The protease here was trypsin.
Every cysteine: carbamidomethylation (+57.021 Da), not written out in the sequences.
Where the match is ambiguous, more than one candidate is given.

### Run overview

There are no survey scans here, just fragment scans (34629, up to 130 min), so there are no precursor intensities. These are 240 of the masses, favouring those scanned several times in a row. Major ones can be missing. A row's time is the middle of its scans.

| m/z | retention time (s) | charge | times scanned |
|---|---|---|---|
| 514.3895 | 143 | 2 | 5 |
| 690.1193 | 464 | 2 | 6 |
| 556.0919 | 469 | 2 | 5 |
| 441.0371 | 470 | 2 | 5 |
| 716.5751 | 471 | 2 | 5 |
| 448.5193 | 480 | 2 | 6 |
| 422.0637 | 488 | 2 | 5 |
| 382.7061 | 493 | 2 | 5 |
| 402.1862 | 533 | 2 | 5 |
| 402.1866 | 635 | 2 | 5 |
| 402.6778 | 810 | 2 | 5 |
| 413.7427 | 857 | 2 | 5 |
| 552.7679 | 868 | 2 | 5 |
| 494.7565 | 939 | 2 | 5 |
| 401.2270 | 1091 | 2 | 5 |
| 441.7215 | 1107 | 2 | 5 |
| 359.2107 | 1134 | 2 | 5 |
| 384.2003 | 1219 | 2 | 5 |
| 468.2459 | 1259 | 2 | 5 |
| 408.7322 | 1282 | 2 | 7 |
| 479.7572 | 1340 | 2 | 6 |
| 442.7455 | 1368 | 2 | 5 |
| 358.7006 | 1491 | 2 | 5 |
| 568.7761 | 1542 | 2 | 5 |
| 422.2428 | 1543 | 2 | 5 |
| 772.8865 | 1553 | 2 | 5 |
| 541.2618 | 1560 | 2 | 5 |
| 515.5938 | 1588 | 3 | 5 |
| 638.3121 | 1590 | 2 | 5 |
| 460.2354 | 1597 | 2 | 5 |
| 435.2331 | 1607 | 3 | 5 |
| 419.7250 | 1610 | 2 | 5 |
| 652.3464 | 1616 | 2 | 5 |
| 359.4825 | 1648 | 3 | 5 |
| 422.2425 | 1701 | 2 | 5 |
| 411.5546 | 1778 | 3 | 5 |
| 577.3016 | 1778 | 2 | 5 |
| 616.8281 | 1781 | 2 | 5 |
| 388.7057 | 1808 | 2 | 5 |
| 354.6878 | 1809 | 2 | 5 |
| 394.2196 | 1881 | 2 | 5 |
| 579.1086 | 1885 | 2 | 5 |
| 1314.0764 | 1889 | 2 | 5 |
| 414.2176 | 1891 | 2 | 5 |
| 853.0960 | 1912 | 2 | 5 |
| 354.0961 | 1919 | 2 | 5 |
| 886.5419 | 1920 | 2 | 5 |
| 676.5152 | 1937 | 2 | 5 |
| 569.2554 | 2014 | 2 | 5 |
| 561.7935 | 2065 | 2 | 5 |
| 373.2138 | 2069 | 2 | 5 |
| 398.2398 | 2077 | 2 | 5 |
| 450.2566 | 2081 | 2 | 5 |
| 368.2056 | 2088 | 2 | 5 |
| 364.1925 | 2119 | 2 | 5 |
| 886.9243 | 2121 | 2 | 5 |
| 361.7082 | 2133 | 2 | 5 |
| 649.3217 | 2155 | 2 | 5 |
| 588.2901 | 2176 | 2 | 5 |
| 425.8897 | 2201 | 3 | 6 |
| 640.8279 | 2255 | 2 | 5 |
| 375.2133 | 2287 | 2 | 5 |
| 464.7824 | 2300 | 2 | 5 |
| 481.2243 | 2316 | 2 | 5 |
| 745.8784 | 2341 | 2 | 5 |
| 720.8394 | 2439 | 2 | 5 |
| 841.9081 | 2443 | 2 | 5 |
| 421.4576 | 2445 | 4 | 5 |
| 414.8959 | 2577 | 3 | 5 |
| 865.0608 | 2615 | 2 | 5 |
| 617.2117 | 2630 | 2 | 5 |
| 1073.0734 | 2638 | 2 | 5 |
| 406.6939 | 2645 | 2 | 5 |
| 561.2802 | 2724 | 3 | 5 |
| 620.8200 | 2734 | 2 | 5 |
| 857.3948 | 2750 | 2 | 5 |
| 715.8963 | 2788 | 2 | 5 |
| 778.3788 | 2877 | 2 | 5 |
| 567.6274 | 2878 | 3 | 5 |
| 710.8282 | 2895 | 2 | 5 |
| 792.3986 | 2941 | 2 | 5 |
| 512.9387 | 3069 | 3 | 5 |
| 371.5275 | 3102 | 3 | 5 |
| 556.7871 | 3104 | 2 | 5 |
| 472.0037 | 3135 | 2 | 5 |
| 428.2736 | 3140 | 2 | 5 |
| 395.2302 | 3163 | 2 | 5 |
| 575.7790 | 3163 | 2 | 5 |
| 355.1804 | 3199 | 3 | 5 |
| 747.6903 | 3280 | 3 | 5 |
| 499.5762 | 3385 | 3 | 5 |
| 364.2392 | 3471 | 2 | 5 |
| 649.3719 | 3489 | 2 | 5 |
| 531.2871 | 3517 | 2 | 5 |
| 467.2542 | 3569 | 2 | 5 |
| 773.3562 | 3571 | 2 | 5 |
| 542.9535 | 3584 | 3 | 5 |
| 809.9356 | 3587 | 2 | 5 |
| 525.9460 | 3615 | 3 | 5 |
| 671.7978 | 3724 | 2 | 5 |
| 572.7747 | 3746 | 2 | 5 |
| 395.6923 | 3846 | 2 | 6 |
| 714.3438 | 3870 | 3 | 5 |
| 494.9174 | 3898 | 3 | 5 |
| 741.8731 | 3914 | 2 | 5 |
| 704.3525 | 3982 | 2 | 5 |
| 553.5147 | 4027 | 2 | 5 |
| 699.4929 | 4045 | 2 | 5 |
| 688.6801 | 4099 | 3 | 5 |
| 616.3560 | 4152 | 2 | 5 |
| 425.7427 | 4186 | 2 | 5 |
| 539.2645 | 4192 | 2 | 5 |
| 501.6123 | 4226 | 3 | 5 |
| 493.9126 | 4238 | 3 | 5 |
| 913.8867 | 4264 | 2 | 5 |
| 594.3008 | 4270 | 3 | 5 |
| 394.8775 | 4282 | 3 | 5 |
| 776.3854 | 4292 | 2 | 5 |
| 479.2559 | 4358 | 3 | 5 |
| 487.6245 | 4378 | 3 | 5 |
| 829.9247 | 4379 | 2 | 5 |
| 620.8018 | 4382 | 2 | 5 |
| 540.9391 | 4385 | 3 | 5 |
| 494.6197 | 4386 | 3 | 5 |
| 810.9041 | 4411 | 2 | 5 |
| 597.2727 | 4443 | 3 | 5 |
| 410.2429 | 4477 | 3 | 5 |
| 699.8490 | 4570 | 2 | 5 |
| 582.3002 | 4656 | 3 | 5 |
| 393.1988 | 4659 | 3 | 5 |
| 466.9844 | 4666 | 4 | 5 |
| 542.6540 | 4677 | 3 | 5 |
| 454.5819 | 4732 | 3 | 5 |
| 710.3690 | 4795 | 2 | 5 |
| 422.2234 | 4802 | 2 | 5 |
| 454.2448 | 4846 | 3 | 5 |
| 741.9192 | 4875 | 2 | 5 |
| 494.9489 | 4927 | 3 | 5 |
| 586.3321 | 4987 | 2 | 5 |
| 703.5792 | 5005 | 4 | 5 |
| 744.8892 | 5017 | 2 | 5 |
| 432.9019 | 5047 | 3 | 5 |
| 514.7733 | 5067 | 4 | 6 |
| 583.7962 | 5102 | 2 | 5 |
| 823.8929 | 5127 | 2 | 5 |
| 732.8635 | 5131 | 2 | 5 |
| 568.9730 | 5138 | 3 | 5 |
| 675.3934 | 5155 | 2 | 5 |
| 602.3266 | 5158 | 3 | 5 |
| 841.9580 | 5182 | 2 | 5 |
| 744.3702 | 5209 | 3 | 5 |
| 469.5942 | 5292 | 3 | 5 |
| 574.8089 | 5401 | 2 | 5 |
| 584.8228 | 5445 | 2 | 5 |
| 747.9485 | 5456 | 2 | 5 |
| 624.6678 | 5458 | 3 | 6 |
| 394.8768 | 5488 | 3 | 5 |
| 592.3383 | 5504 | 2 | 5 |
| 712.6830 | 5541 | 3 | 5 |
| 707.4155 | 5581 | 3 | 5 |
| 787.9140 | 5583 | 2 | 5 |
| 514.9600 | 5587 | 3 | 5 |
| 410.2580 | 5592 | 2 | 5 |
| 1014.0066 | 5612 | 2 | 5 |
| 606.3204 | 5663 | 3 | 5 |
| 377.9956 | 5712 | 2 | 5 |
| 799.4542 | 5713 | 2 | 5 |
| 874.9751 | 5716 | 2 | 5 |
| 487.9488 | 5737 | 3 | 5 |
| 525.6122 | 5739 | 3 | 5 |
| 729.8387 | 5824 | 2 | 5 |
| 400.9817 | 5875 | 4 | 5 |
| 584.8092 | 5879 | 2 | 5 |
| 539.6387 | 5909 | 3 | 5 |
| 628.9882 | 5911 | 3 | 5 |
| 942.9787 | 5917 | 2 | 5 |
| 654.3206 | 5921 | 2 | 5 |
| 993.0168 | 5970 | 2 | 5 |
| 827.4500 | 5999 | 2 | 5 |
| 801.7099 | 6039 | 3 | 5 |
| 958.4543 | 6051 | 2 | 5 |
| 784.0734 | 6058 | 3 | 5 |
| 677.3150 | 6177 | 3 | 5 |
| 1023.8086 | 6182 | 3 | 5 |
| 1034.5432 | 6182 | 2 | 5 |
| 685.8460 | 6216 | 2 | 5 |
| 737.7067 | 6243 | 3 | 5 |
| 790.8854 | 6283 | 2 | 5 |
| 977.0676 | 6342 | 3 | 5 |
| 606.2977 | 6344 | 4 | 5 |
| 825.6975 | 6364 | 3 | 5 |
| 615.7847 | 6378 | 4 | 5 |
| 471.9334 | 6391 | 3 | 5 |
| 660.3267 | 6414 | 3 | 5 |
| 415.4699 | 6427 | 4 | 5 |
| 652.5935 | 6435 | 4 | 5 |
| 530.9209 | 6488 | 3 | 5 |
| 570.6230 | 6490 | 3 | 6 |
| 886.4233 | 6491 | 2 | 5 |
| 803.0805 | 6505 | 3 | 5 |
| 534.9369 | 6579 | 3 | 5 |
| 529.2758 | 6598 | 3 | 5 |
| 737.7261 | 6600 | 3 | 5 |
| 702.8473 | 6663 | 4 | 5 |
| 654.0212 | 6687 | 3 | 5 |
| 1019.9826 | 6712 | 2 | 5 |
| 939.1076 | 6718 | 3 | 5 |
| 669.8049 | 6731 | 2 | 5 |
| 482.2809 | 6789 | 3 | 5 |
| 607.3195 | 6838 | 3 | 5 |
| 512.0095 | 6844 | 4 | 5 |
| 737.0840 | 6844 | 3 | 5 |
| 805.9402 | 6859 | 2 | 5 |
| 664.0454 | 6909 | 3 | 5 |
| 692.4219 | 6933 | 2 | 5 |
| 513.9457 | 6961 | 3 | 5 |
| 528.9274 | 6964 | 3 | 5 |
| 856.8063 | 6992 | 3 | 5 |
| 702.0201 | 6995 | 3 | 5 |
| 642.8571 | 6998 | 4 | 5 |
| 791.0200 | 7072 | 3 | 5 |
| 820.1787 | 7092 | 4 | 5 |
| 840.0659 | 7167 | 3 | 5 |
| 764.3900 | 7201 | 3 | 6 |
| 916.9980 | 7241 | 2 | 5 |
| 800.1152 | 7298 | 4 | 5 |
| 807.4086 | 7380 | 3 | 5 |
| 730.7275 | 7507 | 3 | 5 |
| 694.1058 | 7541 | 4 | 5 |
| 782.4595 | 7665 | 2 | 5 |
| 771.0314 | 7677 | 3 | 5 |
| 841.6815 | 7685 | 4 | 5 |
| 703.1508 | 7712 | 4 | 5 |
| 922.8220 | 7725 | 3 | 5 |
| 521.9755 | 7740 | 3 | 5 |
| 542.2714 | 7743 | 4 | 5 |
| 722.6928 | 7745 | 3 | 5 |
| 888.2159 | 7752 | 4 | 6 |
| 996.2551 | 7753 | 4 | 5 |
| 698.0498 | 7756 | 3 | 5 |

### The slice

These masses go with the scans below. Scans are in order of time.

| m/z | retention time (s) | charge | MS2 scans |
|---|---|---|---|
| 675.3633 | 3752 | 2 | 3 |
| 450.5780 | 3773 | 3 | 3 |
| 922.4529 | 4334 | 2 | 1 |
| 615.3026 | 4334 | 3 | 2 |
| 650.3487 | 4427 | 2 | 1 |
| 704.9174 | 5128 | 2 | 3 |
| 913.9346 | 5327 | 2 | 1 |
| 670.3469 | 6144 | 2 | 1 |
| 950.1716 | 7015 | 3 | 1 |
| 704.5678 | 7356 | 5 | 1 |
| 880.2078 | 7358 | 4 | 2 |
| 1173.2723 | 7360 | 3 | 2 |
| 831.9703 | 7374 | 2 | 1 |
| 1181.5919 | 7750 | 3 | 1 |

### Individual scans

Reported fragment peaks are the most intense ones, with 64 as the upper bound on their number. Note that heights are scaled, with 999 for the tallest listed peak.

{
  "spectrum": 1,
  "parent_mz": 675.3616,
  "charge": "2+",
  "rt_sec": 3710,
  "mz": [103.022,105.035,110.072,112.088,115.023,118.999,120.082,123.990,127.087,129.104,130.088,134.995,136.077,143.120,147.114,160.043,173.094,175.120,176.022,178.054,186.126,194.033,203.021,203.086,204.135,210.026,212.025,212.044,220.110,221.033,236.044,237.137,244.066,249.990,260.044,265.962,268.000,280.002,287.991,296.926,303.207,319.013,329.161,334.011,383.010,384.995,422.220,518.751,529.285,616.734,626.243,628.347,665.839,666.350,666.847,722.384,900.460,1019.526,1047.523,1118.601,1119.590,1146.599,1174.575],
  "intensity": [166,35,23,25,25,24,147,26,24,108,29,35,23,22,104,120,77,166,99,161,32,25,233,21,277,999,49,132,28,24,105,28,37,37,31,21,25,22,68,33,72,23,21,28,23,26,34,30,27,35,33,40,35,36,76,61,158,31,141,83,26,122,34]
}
What each peak is:
204.135 y2
900.460 b10
120.082 imm. F
1047.523 b11
1146.599 b12
129.104 y1-18
147.114 y1
1118.601 y12-18
666.847 precursor-17^2
303.207 y3
722.384 y8
628.347 b6
666.350 precursor-18^2
422.220 b9^2
186.126 y2-18
130.088 y1-17
529.285 b5
1119.590 y12-17
112.088 imm. R-17
329.161 b3
Possible identities: {"RGDTVVTGGGFVGK": 0.99}

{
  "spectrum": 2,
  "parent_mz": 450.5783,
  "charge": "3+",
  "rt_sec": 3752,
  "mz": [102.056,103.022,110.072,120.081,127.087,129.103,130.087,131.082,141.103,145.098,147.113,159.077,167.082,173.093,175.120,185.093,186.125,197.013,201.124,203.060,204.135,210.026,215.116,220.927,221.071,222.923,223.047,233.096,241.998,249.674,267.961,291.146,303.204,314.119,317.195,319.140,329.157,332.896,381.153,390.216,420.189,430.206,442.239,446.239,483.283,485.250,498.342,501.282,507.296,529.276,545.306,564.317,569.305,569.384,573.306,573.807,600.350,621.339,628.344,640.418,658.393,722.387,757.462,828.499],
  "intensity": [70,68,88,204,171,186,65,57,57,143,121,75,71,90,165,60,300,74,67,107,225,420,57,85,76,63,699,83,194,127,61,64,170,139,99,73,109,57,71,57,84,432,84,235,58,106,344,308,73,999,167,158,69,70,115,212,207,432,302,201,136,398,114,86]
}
Same neutral mass as scan 1, at another charge. Recurring here: that scan's b3, b5, b6, y1, y2, y3 and y8.
What each peak is:
529.276 b5
430.206 b4
621.339 y7
722.387 y8
501.282 a5
628.344 b6
186.125 y2-18
204.135 y2
573.807 b12^2
600.350 a6
120.081 imm. F
129.103 y1-18
303.204 y3
564.317 y6
147.113 y1
329.157 b3
319.140 int GGGF
507.296 y5
130.087 y1-17
Possible identities: {"RGDTVVTGGGFVGK": 0.99}

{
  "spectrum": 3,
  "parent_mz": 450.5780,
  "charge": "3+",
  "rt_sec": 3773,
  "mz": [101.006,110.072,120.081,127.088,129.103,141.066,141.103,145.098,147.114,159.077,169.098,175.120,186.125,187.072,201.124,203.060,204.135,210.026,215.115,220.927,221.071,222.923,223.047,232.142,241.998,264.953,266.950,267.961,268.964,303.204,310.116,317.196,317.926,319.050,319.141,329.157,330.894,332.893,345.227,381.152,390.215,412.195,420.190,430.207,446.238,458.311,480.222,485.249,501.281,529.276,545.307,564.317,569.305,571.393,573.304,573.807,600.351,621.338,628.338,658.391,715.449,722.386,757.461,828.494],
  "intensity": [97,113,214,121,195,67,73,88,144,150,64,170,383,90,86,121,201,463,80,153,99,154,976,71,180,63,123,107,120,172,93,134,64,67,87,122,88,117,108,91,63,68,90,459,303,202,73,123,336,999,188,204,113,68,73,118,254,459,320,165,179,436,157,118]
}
The same precursor as scan 2 and at about the same time. Shared peaks include that scan's b6, b12^2, y1, y2, y3, y6, y7 and y8.
What each peak is:
529.276 b5
430.207 b4
621.338 y7
722.386 y8
186.125 y2-18
501.281 a5
628.338 b6
600.351 a6
120.081 imm. F
564.317 y6
204.135 y2
129.103 y1-18
303.204 y3
147.114 y1
329.157 b3
573.807 b12^2
319.141 int GGGF
412.195 b4-18
Possible identities: {"RGDTVVTGGGFVGK": 0.99}

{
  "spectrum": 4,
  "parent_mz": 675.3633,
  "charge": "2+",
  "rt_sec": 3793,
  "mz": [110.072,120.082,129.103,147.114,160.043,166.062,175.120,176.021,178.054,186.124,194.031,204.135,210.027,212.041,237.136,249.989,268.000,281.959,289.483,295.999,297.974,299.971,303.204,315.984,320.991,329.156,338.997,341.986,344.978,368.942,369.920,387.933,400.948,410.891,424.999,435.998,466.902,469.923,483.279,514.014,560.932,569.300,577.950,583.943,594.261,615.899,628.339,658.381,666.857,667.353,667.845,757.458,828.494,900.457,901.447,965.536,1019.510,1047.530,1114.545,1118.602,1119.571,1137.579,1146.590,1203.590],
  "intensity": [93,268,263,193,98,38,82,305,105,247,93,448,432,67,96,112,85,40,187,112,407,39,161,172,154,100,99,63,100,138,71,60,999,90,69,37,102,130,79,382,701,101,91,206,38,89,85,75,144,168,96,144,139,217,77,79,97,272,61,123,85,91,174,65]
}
Same neutral mass as scan 3, at another charge and at about the same time. The peaks in common include that scan's b3, b6, y1, y2 and y3.
What each peak is:
204.135 y2
1047.530 b11
120.082 imm. F
129.103 y1-18
186.124 y2-18
900.457 b10
147.114 y1
1146.590 b12
667.353 precursor-17^2 iso1
303.204 y3
666.857 precursor-17^2
1118.602 y12-18
329.156 b3
1119.571 y12-17
628.339 b6
1203.590 b13
Possible identities: {"RGDTVVTGGGFVGK": 0.90}

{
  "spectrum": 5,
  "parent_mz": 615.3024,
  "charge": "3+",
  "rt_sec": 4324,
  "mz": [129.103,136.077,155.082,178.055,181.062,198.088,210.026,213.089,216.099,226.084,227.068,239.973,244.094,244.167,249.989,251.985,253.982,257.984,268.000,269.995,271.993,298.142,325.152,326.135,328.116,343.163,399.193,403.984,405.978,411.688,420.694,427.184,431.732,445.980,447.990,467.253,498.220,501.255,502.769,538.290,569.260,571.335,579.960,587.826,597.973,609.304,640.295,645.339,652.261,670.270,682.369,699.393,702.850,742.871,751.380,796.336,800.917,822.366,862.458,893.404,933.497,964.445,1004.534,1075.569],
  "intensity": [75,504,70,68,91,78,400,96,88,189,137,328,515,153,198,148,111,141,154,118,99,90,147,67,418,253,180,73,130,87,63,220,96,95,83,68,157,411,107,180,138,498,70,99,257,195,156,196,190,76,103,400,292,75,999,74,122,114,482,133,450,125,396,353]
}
What each peak is:
751.380 y14^2
244.094 b2
136.077 imm. Y
571.335 y5
862.458 y7
933.497 y8
328.116 int PDD
501.255 y14^3
699.393 y6
1004.534 y9
1075.569 y10
702.850 y13^2
343.163 b3
427.184 int DVPD
645.339 y12^2
609.304 precursor-18^3
652.261 b6-18
226.084 b2-18
538.290 y10^2
498.220 int PDDVA
244.167 y2
325.152 b3-18
569.260 int PDDVAA
227.068 b2-17
893.404 b9-18
964.445 b10-18
800.917 y15^2
822.366 b8-18
502.769 y9^2
682.369 y6-17
587.826 y11^2
213.089 int PD
431.732 y7^2
216.099 a2
670.270 b6
129.103 y1-18
742.871 y14-17^2
467.253 y8^2
326.135 b3-17
Possible identities: {"QDVPDDVAAAYQGNRPK": 0.99}

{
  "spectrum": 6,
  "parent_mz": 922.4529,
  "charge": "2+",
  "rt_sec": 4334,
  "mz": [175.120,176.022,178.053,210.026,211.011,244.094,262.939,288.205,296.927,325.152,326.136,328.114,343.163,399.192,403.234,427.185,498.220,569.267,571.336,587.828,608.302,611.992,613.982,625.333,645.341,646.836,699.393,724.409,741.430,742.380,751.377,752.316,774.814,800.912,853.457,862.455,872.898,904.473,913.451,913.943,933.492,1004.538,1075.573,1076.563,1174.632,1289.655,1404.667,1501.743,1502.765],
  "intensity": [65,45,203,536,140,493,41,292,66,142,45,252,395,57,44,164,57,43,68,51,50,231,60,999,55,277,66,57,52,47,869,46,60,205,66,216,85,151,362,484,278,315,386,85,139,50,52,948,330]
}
Same neutral mass as scan 5, in a different charge state and at about the same time. The peaks in common include scan 5's y7, y8, y9, y10, y11^2, y12^2, y14^2 and y15^2.
What each peak is:
1501.743 y14
751.377 y14^2
244.094 b2
913.943 precursor-17^2
343.163 b3
1075.573 y10
913.451 precursor-18^2
1004.538 y9
933.492 y8
328.114 int PDD
862.455 y7
800.912 y15^2
427.185 int DVPD
325.152 b3-18
1174.632 y11
571.336 y5
699.393 y6
498.220 int PDDVA
645.341 y12^2
1404.667 y13
587.828 y11^2
1289.655 y12
742.380 y14-18^2
752.316 b7-17
326.136 b3-17
Possible identities: {"QDVPDDVAAAYQGNRPK": 0.99}

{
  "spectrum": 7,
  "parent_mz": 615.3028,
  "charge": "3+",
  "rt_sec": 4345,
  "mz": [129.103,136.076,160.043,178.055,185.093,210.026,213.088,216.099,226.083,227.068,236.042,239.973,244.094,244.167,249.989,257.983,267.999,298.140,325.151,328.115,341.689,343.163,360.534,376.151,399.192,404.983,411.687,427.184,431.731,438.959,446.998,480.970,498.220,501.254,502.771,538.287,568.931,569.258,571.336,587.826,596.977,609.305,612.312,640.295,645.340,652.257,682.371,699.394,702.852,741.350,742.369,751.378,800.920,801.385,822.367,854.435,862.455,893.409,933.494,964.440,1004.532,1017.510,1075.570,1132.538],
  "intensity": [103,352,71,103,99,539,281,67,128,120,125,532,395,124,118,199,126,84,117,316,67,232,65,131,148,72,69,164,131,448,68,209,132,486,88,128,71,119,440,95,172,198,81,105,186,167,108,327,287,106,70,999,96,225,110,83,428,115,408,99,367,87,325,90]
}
Same precursor as scan 5 and at about the same time. The peaks in common include that scan's y10, y10^2, y11^2, y12^2, y13^2, y14^2, y14^3 and y15^2.
What each peak is:
751.378 y14^2
501.254 y14^3
571.336 y5
862.455 y7
933.494 y8
244.094 b2
1004.532 y9
136.076 imm. Y
699.394 y6
1075.570 y10
328.115 int PDD
702.852 y13^2
213.088 int PD
343.163 b3
609.305 precursor-18^3
645.340 y12^2
652.257 b6-18
427.184 int DVPD
498.220 int PDDVA
431.731 y7^2
226.083 b2-18
538.287 y10^2
244.167 y2
227.068 b2-17
569.258 int PDDVAA
325.151 b3-18
893.409 b9-18
822.367 b8-18
682.371 y6-17
129.103 y1-18
185.093 int PD-28
964.440 b10-18
800.920 y15^2
587.826 y11^2
502.771 y9^2
742.369 y14-18^2
341.689 y6-17^2
216.099 a2
Possible identities: {"QDVPDDVAAAYQGNRPK": 0.99}

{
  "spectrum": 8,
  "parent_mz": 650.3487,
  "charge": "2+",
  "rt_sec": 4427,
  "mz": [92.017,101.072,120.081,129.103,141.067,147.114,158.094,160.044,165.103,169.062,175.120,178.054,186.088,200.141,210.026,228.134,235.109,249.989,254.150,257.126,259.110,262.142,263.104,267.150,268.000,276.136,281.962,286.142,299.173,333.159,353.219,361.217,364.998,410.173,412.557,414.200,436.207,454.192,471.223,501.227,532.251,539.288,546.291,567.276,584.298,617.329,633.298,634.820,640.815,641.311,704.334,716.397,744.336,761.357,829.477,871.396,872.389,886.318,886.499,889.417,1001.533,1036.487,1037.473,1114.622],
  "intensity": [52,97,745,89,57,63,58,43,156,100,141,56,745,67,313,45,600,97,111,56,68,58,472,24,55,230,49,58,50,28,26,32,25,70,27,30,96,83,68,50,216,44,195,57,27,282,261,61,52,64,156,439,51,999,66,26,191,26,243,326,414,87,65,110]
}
What each peak is: nothing assigned
Possible identities: unidentified

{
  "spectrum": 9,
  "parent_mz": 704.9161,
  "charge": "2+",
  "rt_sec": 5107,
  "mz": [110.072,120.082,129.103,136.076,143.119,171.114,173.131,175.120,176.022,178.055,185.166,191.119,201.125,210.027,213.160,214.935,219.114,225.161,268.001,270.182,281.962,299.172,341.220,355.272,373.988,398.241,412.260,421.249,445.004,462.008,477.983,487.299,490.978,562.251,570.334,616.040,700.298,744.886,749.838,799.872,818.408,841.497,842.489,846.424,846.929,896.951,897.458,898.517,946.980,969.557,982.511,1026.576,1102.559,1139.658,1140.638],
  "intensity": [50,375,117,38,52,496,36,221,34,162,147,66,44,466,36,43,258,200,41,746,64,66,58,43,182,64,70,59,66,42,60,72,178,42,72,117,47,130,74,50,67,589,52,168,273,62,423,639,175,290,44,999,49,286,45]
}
What each peak is:
1026.576 y11
270.182 b3
898.517 y9
841.497 y8
171.114 b2
969.557 y10
1139.658 y12
175.120 y1
185.166 int VI-28
487.299 y4
570.334 y12^2
299.172 int IGAG
421.249 y8^2
341.220 int AVIG
143.119 a2
213.160 int VI
Possible identities: {"VAVIGAGPSGLAQLR": 0.99}

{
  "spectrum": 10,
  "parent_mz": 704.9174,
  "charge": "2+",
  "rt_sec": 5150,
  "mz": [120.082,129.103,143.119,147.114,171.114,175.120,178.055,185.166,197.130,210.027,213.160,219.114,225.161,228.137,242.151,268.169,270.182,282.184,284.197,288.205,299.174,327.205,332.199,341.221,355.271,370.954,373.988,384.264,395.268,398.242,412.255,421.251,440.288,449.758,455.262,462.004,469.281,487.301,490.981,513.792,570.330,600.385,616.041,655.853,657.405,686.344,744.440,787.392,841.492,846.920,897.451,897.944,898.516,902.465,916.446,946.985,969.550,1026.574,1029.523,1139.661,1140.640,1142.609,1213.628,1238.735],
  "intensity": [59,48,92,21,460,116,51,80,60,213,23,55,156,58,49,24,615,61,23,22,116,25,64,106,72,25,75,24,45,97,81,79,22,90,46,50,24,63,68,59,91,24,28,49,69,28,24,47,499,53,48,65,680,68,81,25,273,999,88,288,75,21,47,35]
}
Same precursor as scan 9. The peaks in common include scan 9's y4, y8, y8^2, y9, y10, y11, y12 and y12^2.
What each peak is:
1026.574 y11
898.516 y9
270.182 b3
841.492 y8
171.114 b2
1139.661 y12
969.550 y10
175.120 y1
299.174 int IGAG
341.221 int AVIG
143.119 a2
570.330 y12^2
449.758 y9^2
185.166 int VI-28
421.251 y8^2
657.405 y6
487.301 y4
513.792 y11^2
242.151 int QL
1238.735 y13
600.385 y5
744.440 y7
284.197 int AVI
213.160 int VI
288.205 y2
440.288 b5
Possible identities: {"VAVIGAGPSGLAQLR": 0.99}
Another precursor seems to contribute: VPALIETPEDVAR, charge 2, m/z 705.39; its peaks: b2 197.130, b3 268.169, y7 787.392, y8 916.446, y9 1029.523, y10 1142.609

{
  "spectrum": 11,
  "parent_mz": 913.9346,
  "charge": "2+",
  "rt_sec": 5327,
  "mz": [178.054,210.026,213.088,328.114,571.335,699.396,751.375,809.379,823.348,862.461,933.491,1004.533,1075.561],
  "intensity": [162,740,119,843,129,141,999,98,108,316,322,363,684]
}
Against scan 5, this peptide measures about 17.03 Da lighter. Shared peaks include that scan's y5, y6, y7, y8, y9, y10 and y14^2.
What each peak is:
751.375 y14^2
328.114 int PDD
1075.561 y10
1004.533 y9
933.491 y8
862.461 y7
699.396 y6
571.335 y5
213.088 int PD
823.348 b8
Possible identities: {"(-17.03)-QDVPDDVAAAYQGNRPK": 0.90}

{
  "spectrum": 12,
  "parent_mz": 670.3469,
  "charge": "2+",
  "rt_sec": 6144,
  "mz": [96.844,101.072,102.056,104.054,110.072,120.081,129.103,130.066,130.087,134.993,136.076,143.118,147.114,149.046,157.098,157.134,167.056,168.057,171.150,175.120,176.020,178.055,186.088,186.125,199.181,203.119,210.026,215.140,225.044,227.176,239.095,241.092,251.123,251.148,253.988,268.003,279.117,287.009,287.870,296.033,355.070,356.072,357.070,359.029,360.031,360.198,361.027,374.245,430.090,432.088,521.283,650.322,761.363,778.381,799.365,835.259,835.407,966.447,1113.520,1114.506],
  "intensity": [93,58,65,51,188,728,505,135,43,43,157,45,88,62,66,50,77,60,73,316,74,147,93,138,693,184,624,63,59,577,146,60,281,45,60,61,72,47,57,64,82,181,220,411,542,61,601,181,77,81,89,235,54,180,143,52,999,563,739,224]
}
What each peak is:
835.407 y7
1113.520 y9
120.081 imm. F
199.181 a2
227.176 b2
966.447 y8
175.120 y1
251.123 int FM-28
650.322 y5
374.245 b3
778.381 y6
186.088 int GQ
521.283 y4
279.117 int FM
102.056 imm. E
101.072 imm. Q
761.363 y6-17
104.054 imm. M
Possible identities: {"LLFMGQEFAQR": 0.99}

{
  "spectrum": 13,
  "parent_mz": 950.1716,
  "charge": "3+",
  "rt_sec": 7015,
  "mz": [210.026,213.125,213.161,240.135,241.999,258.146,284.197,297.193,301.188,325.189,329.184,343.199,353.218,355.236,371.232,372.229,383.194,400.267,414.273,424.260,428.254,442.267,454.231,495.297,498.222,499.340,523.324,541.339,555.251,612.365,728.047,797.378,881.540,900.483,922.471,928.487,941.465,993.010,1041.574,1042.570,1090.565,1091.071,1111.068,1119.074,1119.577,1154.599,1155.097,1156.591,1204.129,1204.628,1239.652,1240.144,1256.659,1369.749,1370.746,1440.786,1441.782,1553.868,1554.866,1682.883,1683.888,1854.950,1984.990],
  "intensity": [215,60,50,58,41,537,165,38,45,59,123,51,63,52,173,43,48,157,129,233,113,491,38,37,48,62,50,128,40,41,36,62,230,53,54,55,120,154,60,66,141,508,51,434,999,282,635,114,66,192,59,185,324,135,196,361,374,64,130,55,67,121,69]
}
What each peak is:
1119.577 y20^2 iso1
1155.097 y21^2 iso1
258.146 b3
442.267 b5
1119.074 y20^2
1441.782 y12 iso1
1440.786 y12
1256.659 y10
1154.599 y21^2
424.260 b5-18
881.540 y7
1370.746 y11 iso1
371.232 b4
284.197 int AVL
400.267 y3
1090.565 y19^2
1369.749 y11
414.273 a5
541.339 b6
329.184 int LTN
1854.950 y16
1204.129 y22^2
1042.570 y8 iso1
1553.868 y13
353.218 b4-18
499.340 y4
1041.574 y8
325.189 int VAGP
1239.652 y23^2
240.135 b3-18
355.236 int AVLA
213.161 int VL
523.324 b6-18
498.222 int PVEGD
383.194 int GPVE
612.365 b7
Possible identities: {"SAVLAVAGPVEGDEIALTNCPWVVRPK": 0.99}

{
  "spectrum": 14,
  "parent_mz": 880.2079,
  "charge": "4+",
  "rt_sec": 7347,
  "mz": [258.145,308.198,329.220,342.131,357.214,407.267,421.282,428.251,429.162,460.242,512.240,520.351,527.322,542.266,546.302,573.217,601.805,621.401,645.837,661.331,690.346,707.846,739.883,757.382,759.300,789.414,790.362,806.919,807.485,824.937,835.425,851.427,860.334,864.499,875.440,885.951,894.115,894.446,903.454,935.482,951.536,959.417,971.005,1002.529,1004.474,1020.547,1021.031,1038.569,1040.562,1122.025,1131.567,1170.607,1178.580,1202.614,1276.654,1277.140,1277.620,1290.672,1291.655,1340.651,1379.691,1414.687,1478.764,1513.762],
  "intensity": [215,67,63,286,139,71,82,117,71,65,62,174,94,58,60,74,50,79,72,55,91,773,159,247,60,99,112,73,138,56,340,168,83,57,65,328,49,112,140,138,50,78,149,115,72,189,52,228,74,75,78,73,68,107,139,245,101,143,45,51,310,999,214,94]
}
What each peak is:
1414.687 y12
707.846 y12^2
835.425 y15^2
885.951 y16^2
1379.691 b13
342.131 int PED
757.382 y13^2
1038.569 b10
258.145 int VTG
1478.764 b14
1020.547 y19^2
520.351 b5
971.005 y18^2
903.454 y7
357.214 int VTGV
807.485 b7
935.482 y17^2
1002.529 y8
790.362 y6
1202.614 y10
1513.762 y13
421.282 b4
621.401 b6
1131.567 y9
806.919 y14^2
407.267 int PPIV
429.162 int SPED
308.198 b3
512.240 int PDAEV
546.302 y4
864.499 b8
661.331 y5
601.805 y10^2
951.536 b9
Possible identities: {"LPPIVTWGSSPEDVVAVTGVVPDAEVIEDENKR": 0.90, "PLPIVTWGSSPEDVVAVTGVVPDAEVIEDENKR": 0.10}

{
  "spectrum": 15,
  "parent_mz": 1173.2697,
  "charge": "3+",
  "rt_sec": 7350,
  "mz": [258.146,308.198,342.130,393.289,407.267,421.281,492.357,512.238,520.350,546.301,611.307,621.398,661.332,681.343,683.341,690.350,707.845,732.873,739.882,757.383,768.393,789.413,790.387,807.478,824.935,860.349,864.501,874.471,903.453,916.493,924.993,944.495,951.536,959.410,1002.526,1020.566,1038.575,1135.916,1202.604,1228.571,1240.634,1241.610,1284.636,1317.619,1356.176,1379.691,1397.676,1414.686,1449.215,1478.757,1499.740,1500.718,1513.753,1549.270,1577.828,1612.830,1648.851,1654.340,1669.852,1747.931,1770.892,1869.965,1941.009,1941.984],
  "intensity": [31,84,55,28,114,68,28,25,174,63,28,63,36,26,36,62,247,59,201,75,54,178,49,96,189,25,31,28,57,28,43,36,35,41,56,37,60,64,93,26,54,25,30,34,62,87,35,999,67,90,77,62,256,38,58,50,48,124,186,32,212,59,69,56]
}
What each peak is:
1414.686 y12
1513.753 y13
707.845 y12^2
1770.892 y16
1669.852 y15
520.350 b5
1654.340 y31^2
807.478 b7
1202.604 y10
1478.757 b14
1379.691 b13
308.198 b3
1499.740 y28^2
757.383 y13^2
1941.009 y18
421.281 b4
1449.215 y27^2
546.301 y4
621.398 b6
1356.176 y26^2
1869.965 y17
1577.828 b15
903.453 y7
1002.526 y8
342.130 int PED
1240.634 y23^2
1612.830 y14
1648.851 b16
1549.270 y29^2
661.332 y5
951.536 b9
1747.931 b17
258.146 int VTG
864.501 b8
611.307 int PEDVVA
393.289 a4
492.357 a5
512.238 int PDAEV
Possible identities: {"PLPIVTWGSSPEDVVAVTGVVPDAEVIEDENKR": 0.50, "LPPIVTWGSSPEDVVAVTGVVPDAEVIEDENKR": 0.25}

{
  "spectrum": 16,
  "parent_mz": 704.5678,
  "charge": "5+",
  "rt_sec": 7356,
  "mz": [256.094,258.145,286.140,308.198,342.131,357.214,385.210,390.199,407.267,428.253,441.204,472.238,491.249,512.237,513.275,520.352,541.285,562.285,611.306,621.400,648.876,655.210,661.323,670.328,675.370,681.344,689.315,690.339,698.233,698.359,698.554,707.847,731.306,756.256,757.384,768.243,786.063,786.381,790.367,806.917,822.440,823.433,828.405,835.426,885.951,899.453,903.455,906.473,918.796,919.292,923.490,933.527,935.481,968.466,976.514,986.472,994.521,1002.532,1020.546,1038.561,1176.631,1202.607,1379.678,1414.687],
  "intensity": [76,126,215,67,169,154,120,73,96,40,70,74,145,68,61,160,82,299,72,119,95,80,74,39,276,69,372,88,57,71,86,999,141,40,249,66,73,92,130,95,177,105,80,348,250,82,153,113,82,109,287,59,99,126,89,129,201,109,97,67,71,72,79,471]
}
What each peak is:
707.847 y12^2
1414.687 y12
835.426 y15^2
885.951 y16^2
757.384 y13^2
342.131 int PED
520.352 b5
357.214 int VTGV
903.455 y7
790.367 y6
258.145 int VTG
385.210 int DVVA
621.400 b6
1002.532 y8
935.481 y17^2
1020.546 y19^2
407.267 int PPIV
806.917 y14^2
1379.678 b13
472.238 y12^3
661.323 y5
1202.607 y10
611.306 int PEDVVA
512.237 int PDAEV
308.198 b3
1038.561 b10
933.527 b9-18
Possible identities: {"LPPIVTWGSSPEDVVAVTGVVPDAEVIEDENKR isolated at M+1": 0.99}

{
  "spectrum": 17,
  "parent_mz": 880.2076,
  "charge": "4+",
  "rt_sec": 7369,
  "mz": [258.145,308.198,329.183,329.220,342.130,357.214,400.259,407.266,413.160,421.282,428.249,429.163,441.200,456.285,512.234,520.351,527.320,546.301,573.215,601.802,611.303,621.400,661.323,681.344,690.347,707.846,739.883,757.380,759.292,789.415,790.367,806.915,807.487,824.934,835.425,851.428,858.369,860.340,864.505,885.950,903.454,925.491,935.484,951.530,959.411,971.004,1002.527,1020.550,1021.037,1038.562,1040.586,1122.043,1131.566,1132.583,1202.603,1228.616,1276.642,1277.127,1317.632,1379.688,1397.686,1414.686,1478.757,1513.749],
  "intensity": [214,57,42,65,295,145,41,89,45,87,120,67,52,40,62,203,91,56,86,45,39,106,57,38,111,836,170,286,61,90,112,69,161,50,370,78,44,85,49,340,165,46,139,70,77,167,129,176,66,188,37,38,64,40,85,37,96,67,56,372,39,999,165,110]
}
The same precursor as scan 14 and at about the same time. Shared peaks include that scan's y12^2, y13, y13^2, y14^2, y15^2, y16^2, y17^2 and y18^2.
What each peak is:
1414.686 y12
707.846 y12^2
1379.688 b13
835.425 y15^2
885.950 y16^2
342.130 int PED
757.380 y13^2
258.145 int VTG
520.351 b5
1038.562 b10
971.004 y18^2
903.454 y7
1478.757 b14
357.214 int VTGV
935.484 y17^2
1002.527 y8
790.367 y6
1513.749 y13
621.400 b6
407.266 int PPIV
421.282 b4
1202.603 y10
951.530 b9
806.915 y14^2
429.163 int SPED
1131.566 y9
512.234 int PDAEV
308.198 b3
661.323 y5
546.301 y4
1317.632 y11
441.200 int PEDV
864.505 b8
601.802 y10^2
329.183 int AVTG
611.303 int PEDVVA
Possible identities: {"LPPIVTWGSSPEDVVAVTGVVPDAEVIEDENKR": 0.90, "PLPIVTWGSSPEDVVAVTGVVPDAEVIEDENKR": 0.10}

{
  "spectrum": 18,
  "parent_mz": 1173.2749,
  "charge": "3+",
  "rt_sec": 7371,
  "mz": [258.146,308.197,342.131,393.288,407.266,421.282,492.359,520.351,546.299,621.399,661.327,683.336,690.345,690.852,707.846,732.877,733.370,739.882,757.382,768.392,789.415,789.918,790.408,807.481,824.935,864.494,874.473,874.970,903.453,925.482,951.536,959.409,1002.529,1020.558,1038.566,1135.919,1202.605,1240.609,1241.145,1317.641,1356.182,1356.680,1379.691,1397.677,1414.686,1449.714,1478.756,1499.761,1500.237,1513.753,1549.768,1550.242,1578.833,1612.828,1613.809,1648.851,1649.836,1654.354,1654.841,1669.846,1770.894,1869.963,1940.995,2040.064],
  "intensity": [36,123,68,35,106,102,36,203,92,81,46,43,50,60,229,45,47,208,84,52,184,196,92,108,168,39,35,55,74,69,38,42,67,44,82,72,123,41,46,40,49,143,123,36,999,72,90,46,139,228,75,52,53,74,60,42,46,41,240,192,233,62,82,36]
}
The same neutral mass as scan 14, at another charge and at about the same time. The peaks in common include scan 14's y5, y7, y8, y10, y12, y12^2, y13 and y13^2.
What each peak is:
1414.686 y12
1770.894 y16
707.846 y12^2
1513.753 y13
520.351 b5
1669.846 y15
1356.680 y26^2 iso1
308.197 b3
1202.605 y10
1379.691 b13
807.481 b7
407.266 int PPIV
421.282 b4
546.299 y4
1478.756 b14
757.382 y13^2
1038.566 b10
1940.995 y18
621.399 b6
903.453 y7
1612.828 y14
342.131 int PED
1002.529 y8
1869.963 y17
1356.182 y26^2
661.327 y5
1020.558 b10-18
1648.851 b16
1654.354 y31^2
1317.641 y11
864.494 b8
951.536 b9
2040.064 y19
258.146 int VTG
492.359 a5
393.288 a4
Possible identities: {"LPPIVTWGSSPEDVVAVTGVVPDAEVIEDENKR": 0.75, "PLPIVTWGSSPEDVVAVTGVVPDAEVIEDENKR": 0.25}

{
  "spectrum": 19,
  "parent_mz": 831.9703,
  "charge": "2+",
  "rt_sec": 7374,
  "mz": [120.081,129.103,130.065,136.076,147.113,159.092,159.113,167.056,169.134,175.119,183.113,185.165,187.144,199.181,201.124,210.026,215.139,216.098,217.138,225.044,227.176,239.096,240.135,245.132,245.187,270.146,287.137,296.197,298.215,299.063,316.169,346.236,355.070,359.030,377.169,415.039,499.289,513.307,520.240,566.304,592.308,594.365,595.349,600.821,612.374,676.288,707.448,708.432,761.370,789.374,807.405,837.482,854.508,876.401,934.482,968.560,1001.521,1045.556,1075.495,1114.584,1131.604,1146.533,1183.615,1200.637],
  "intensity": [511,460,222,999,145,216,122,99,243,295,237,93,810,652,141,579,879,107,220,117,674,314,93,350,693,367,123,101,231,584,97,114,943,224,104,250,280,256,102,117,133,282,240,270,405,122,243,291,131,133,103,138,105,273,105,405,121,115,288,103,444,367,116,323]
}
What each peak is:
136.076 imm. Y
245.187 y2
227.176 b2
199.181 a2
1131.604 b10
612.374 b6
968.560 b9
1200.637 b11-18
708.432 b7-17
594.365 b6-18
513.307 b5
707.448 b7-18
595.349 b6-17
298.215 b3
837.482 b8-17
287.137 int ANT
346.236 y3
854.508 b8
1114.584 b10-17
520.240 int IENY
Possible identities: {"LLANTVIENYSVTLI": 0.99}

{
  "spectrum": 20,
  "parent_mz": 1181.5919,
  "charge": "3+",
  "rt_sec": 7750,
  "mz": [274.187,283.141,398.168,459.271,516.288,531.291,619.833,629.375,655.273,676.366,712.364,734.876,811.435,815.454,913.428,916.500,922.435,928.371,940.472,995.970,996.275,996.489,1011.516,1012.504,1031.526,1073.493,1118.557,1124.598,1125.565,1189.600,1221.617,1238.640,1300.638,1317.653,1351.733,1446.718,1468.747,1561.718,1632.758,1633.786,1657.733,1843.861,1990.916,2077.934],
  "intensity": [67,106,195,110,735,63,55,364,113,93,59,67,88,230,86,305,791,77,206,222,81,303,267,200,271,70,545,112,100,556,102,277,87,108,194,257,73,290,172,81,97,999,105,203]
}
What each peak is:
1843.861 y18
922.435 y18^2
516.288 y6
1189.600 y12
1118.557 y11
629.375 y7
916.500 y9
1561.718 y15
1238.640 b14
1031.526 y10
1011.516 b12
1446.718 y14
815.454 y8
995.970 y19^2
940.472 b11
2077.934 y20
398.168 int PNAD
1351.733 b15
1632.758 y16
655.273 int PNADEQ
1124.598 b13
459.271 y5
1317.653 y13
283.141 int PNA
1990.916 y19
1221.617 b14-17
811.435 b10
1300.638 y13-17
913.428 y18-18^2
274.187 y2
712.364 b9
Possible identities: {"LIGGDGAGAVEALNLLSFPNADEQASDTWLGGGAVR isolated at M+1": 0.99}

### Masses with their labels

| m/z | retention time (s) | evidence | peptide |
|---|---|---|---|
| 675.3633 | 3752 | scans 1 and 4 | RGDTVVTGGGFVGK |
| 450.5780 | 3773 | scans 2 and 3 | RGDTVVTGGGFVGK |
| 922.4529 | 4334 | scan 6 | QDVPDDVAAAYQGNRPK |
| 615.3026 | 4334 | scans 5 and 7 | QDVPDDVAAAYQGNRPK |
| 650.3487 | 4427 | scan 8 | unknown |
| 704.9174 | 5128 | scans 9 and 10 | VAVIGAGPSGLAQLR |
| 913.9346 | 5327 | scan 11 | (-17.03)-QDVPDDVAAAYQGNRPK |
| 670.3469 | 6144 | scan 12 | LLFMGQEFAQR |
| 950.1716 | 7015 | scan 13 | SAVLAVAGPVEGDEIALTNCPWVVRPK |
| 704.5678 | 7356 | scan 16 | LPPIVTWGSSPEDVVAVTGVVPDAEVIEDENKR isolated at M+1 |
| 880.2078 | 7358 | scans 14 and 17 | LPPIVTWGSSPEDVVAVTGVVPDAEVIEDENKR |
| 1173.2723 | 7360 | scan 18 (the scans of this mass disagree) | LPPIVTWGSSPEDVVAVTGVVPDAEVIEDENKR (uncertain) |
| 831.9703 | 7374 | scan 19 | LLANTVIENYSVTLI |
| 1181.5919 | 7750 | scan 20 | LIGGDGAGAVEALNLLSFPNADEQASDTWLGGGAVR isolated at M+1 |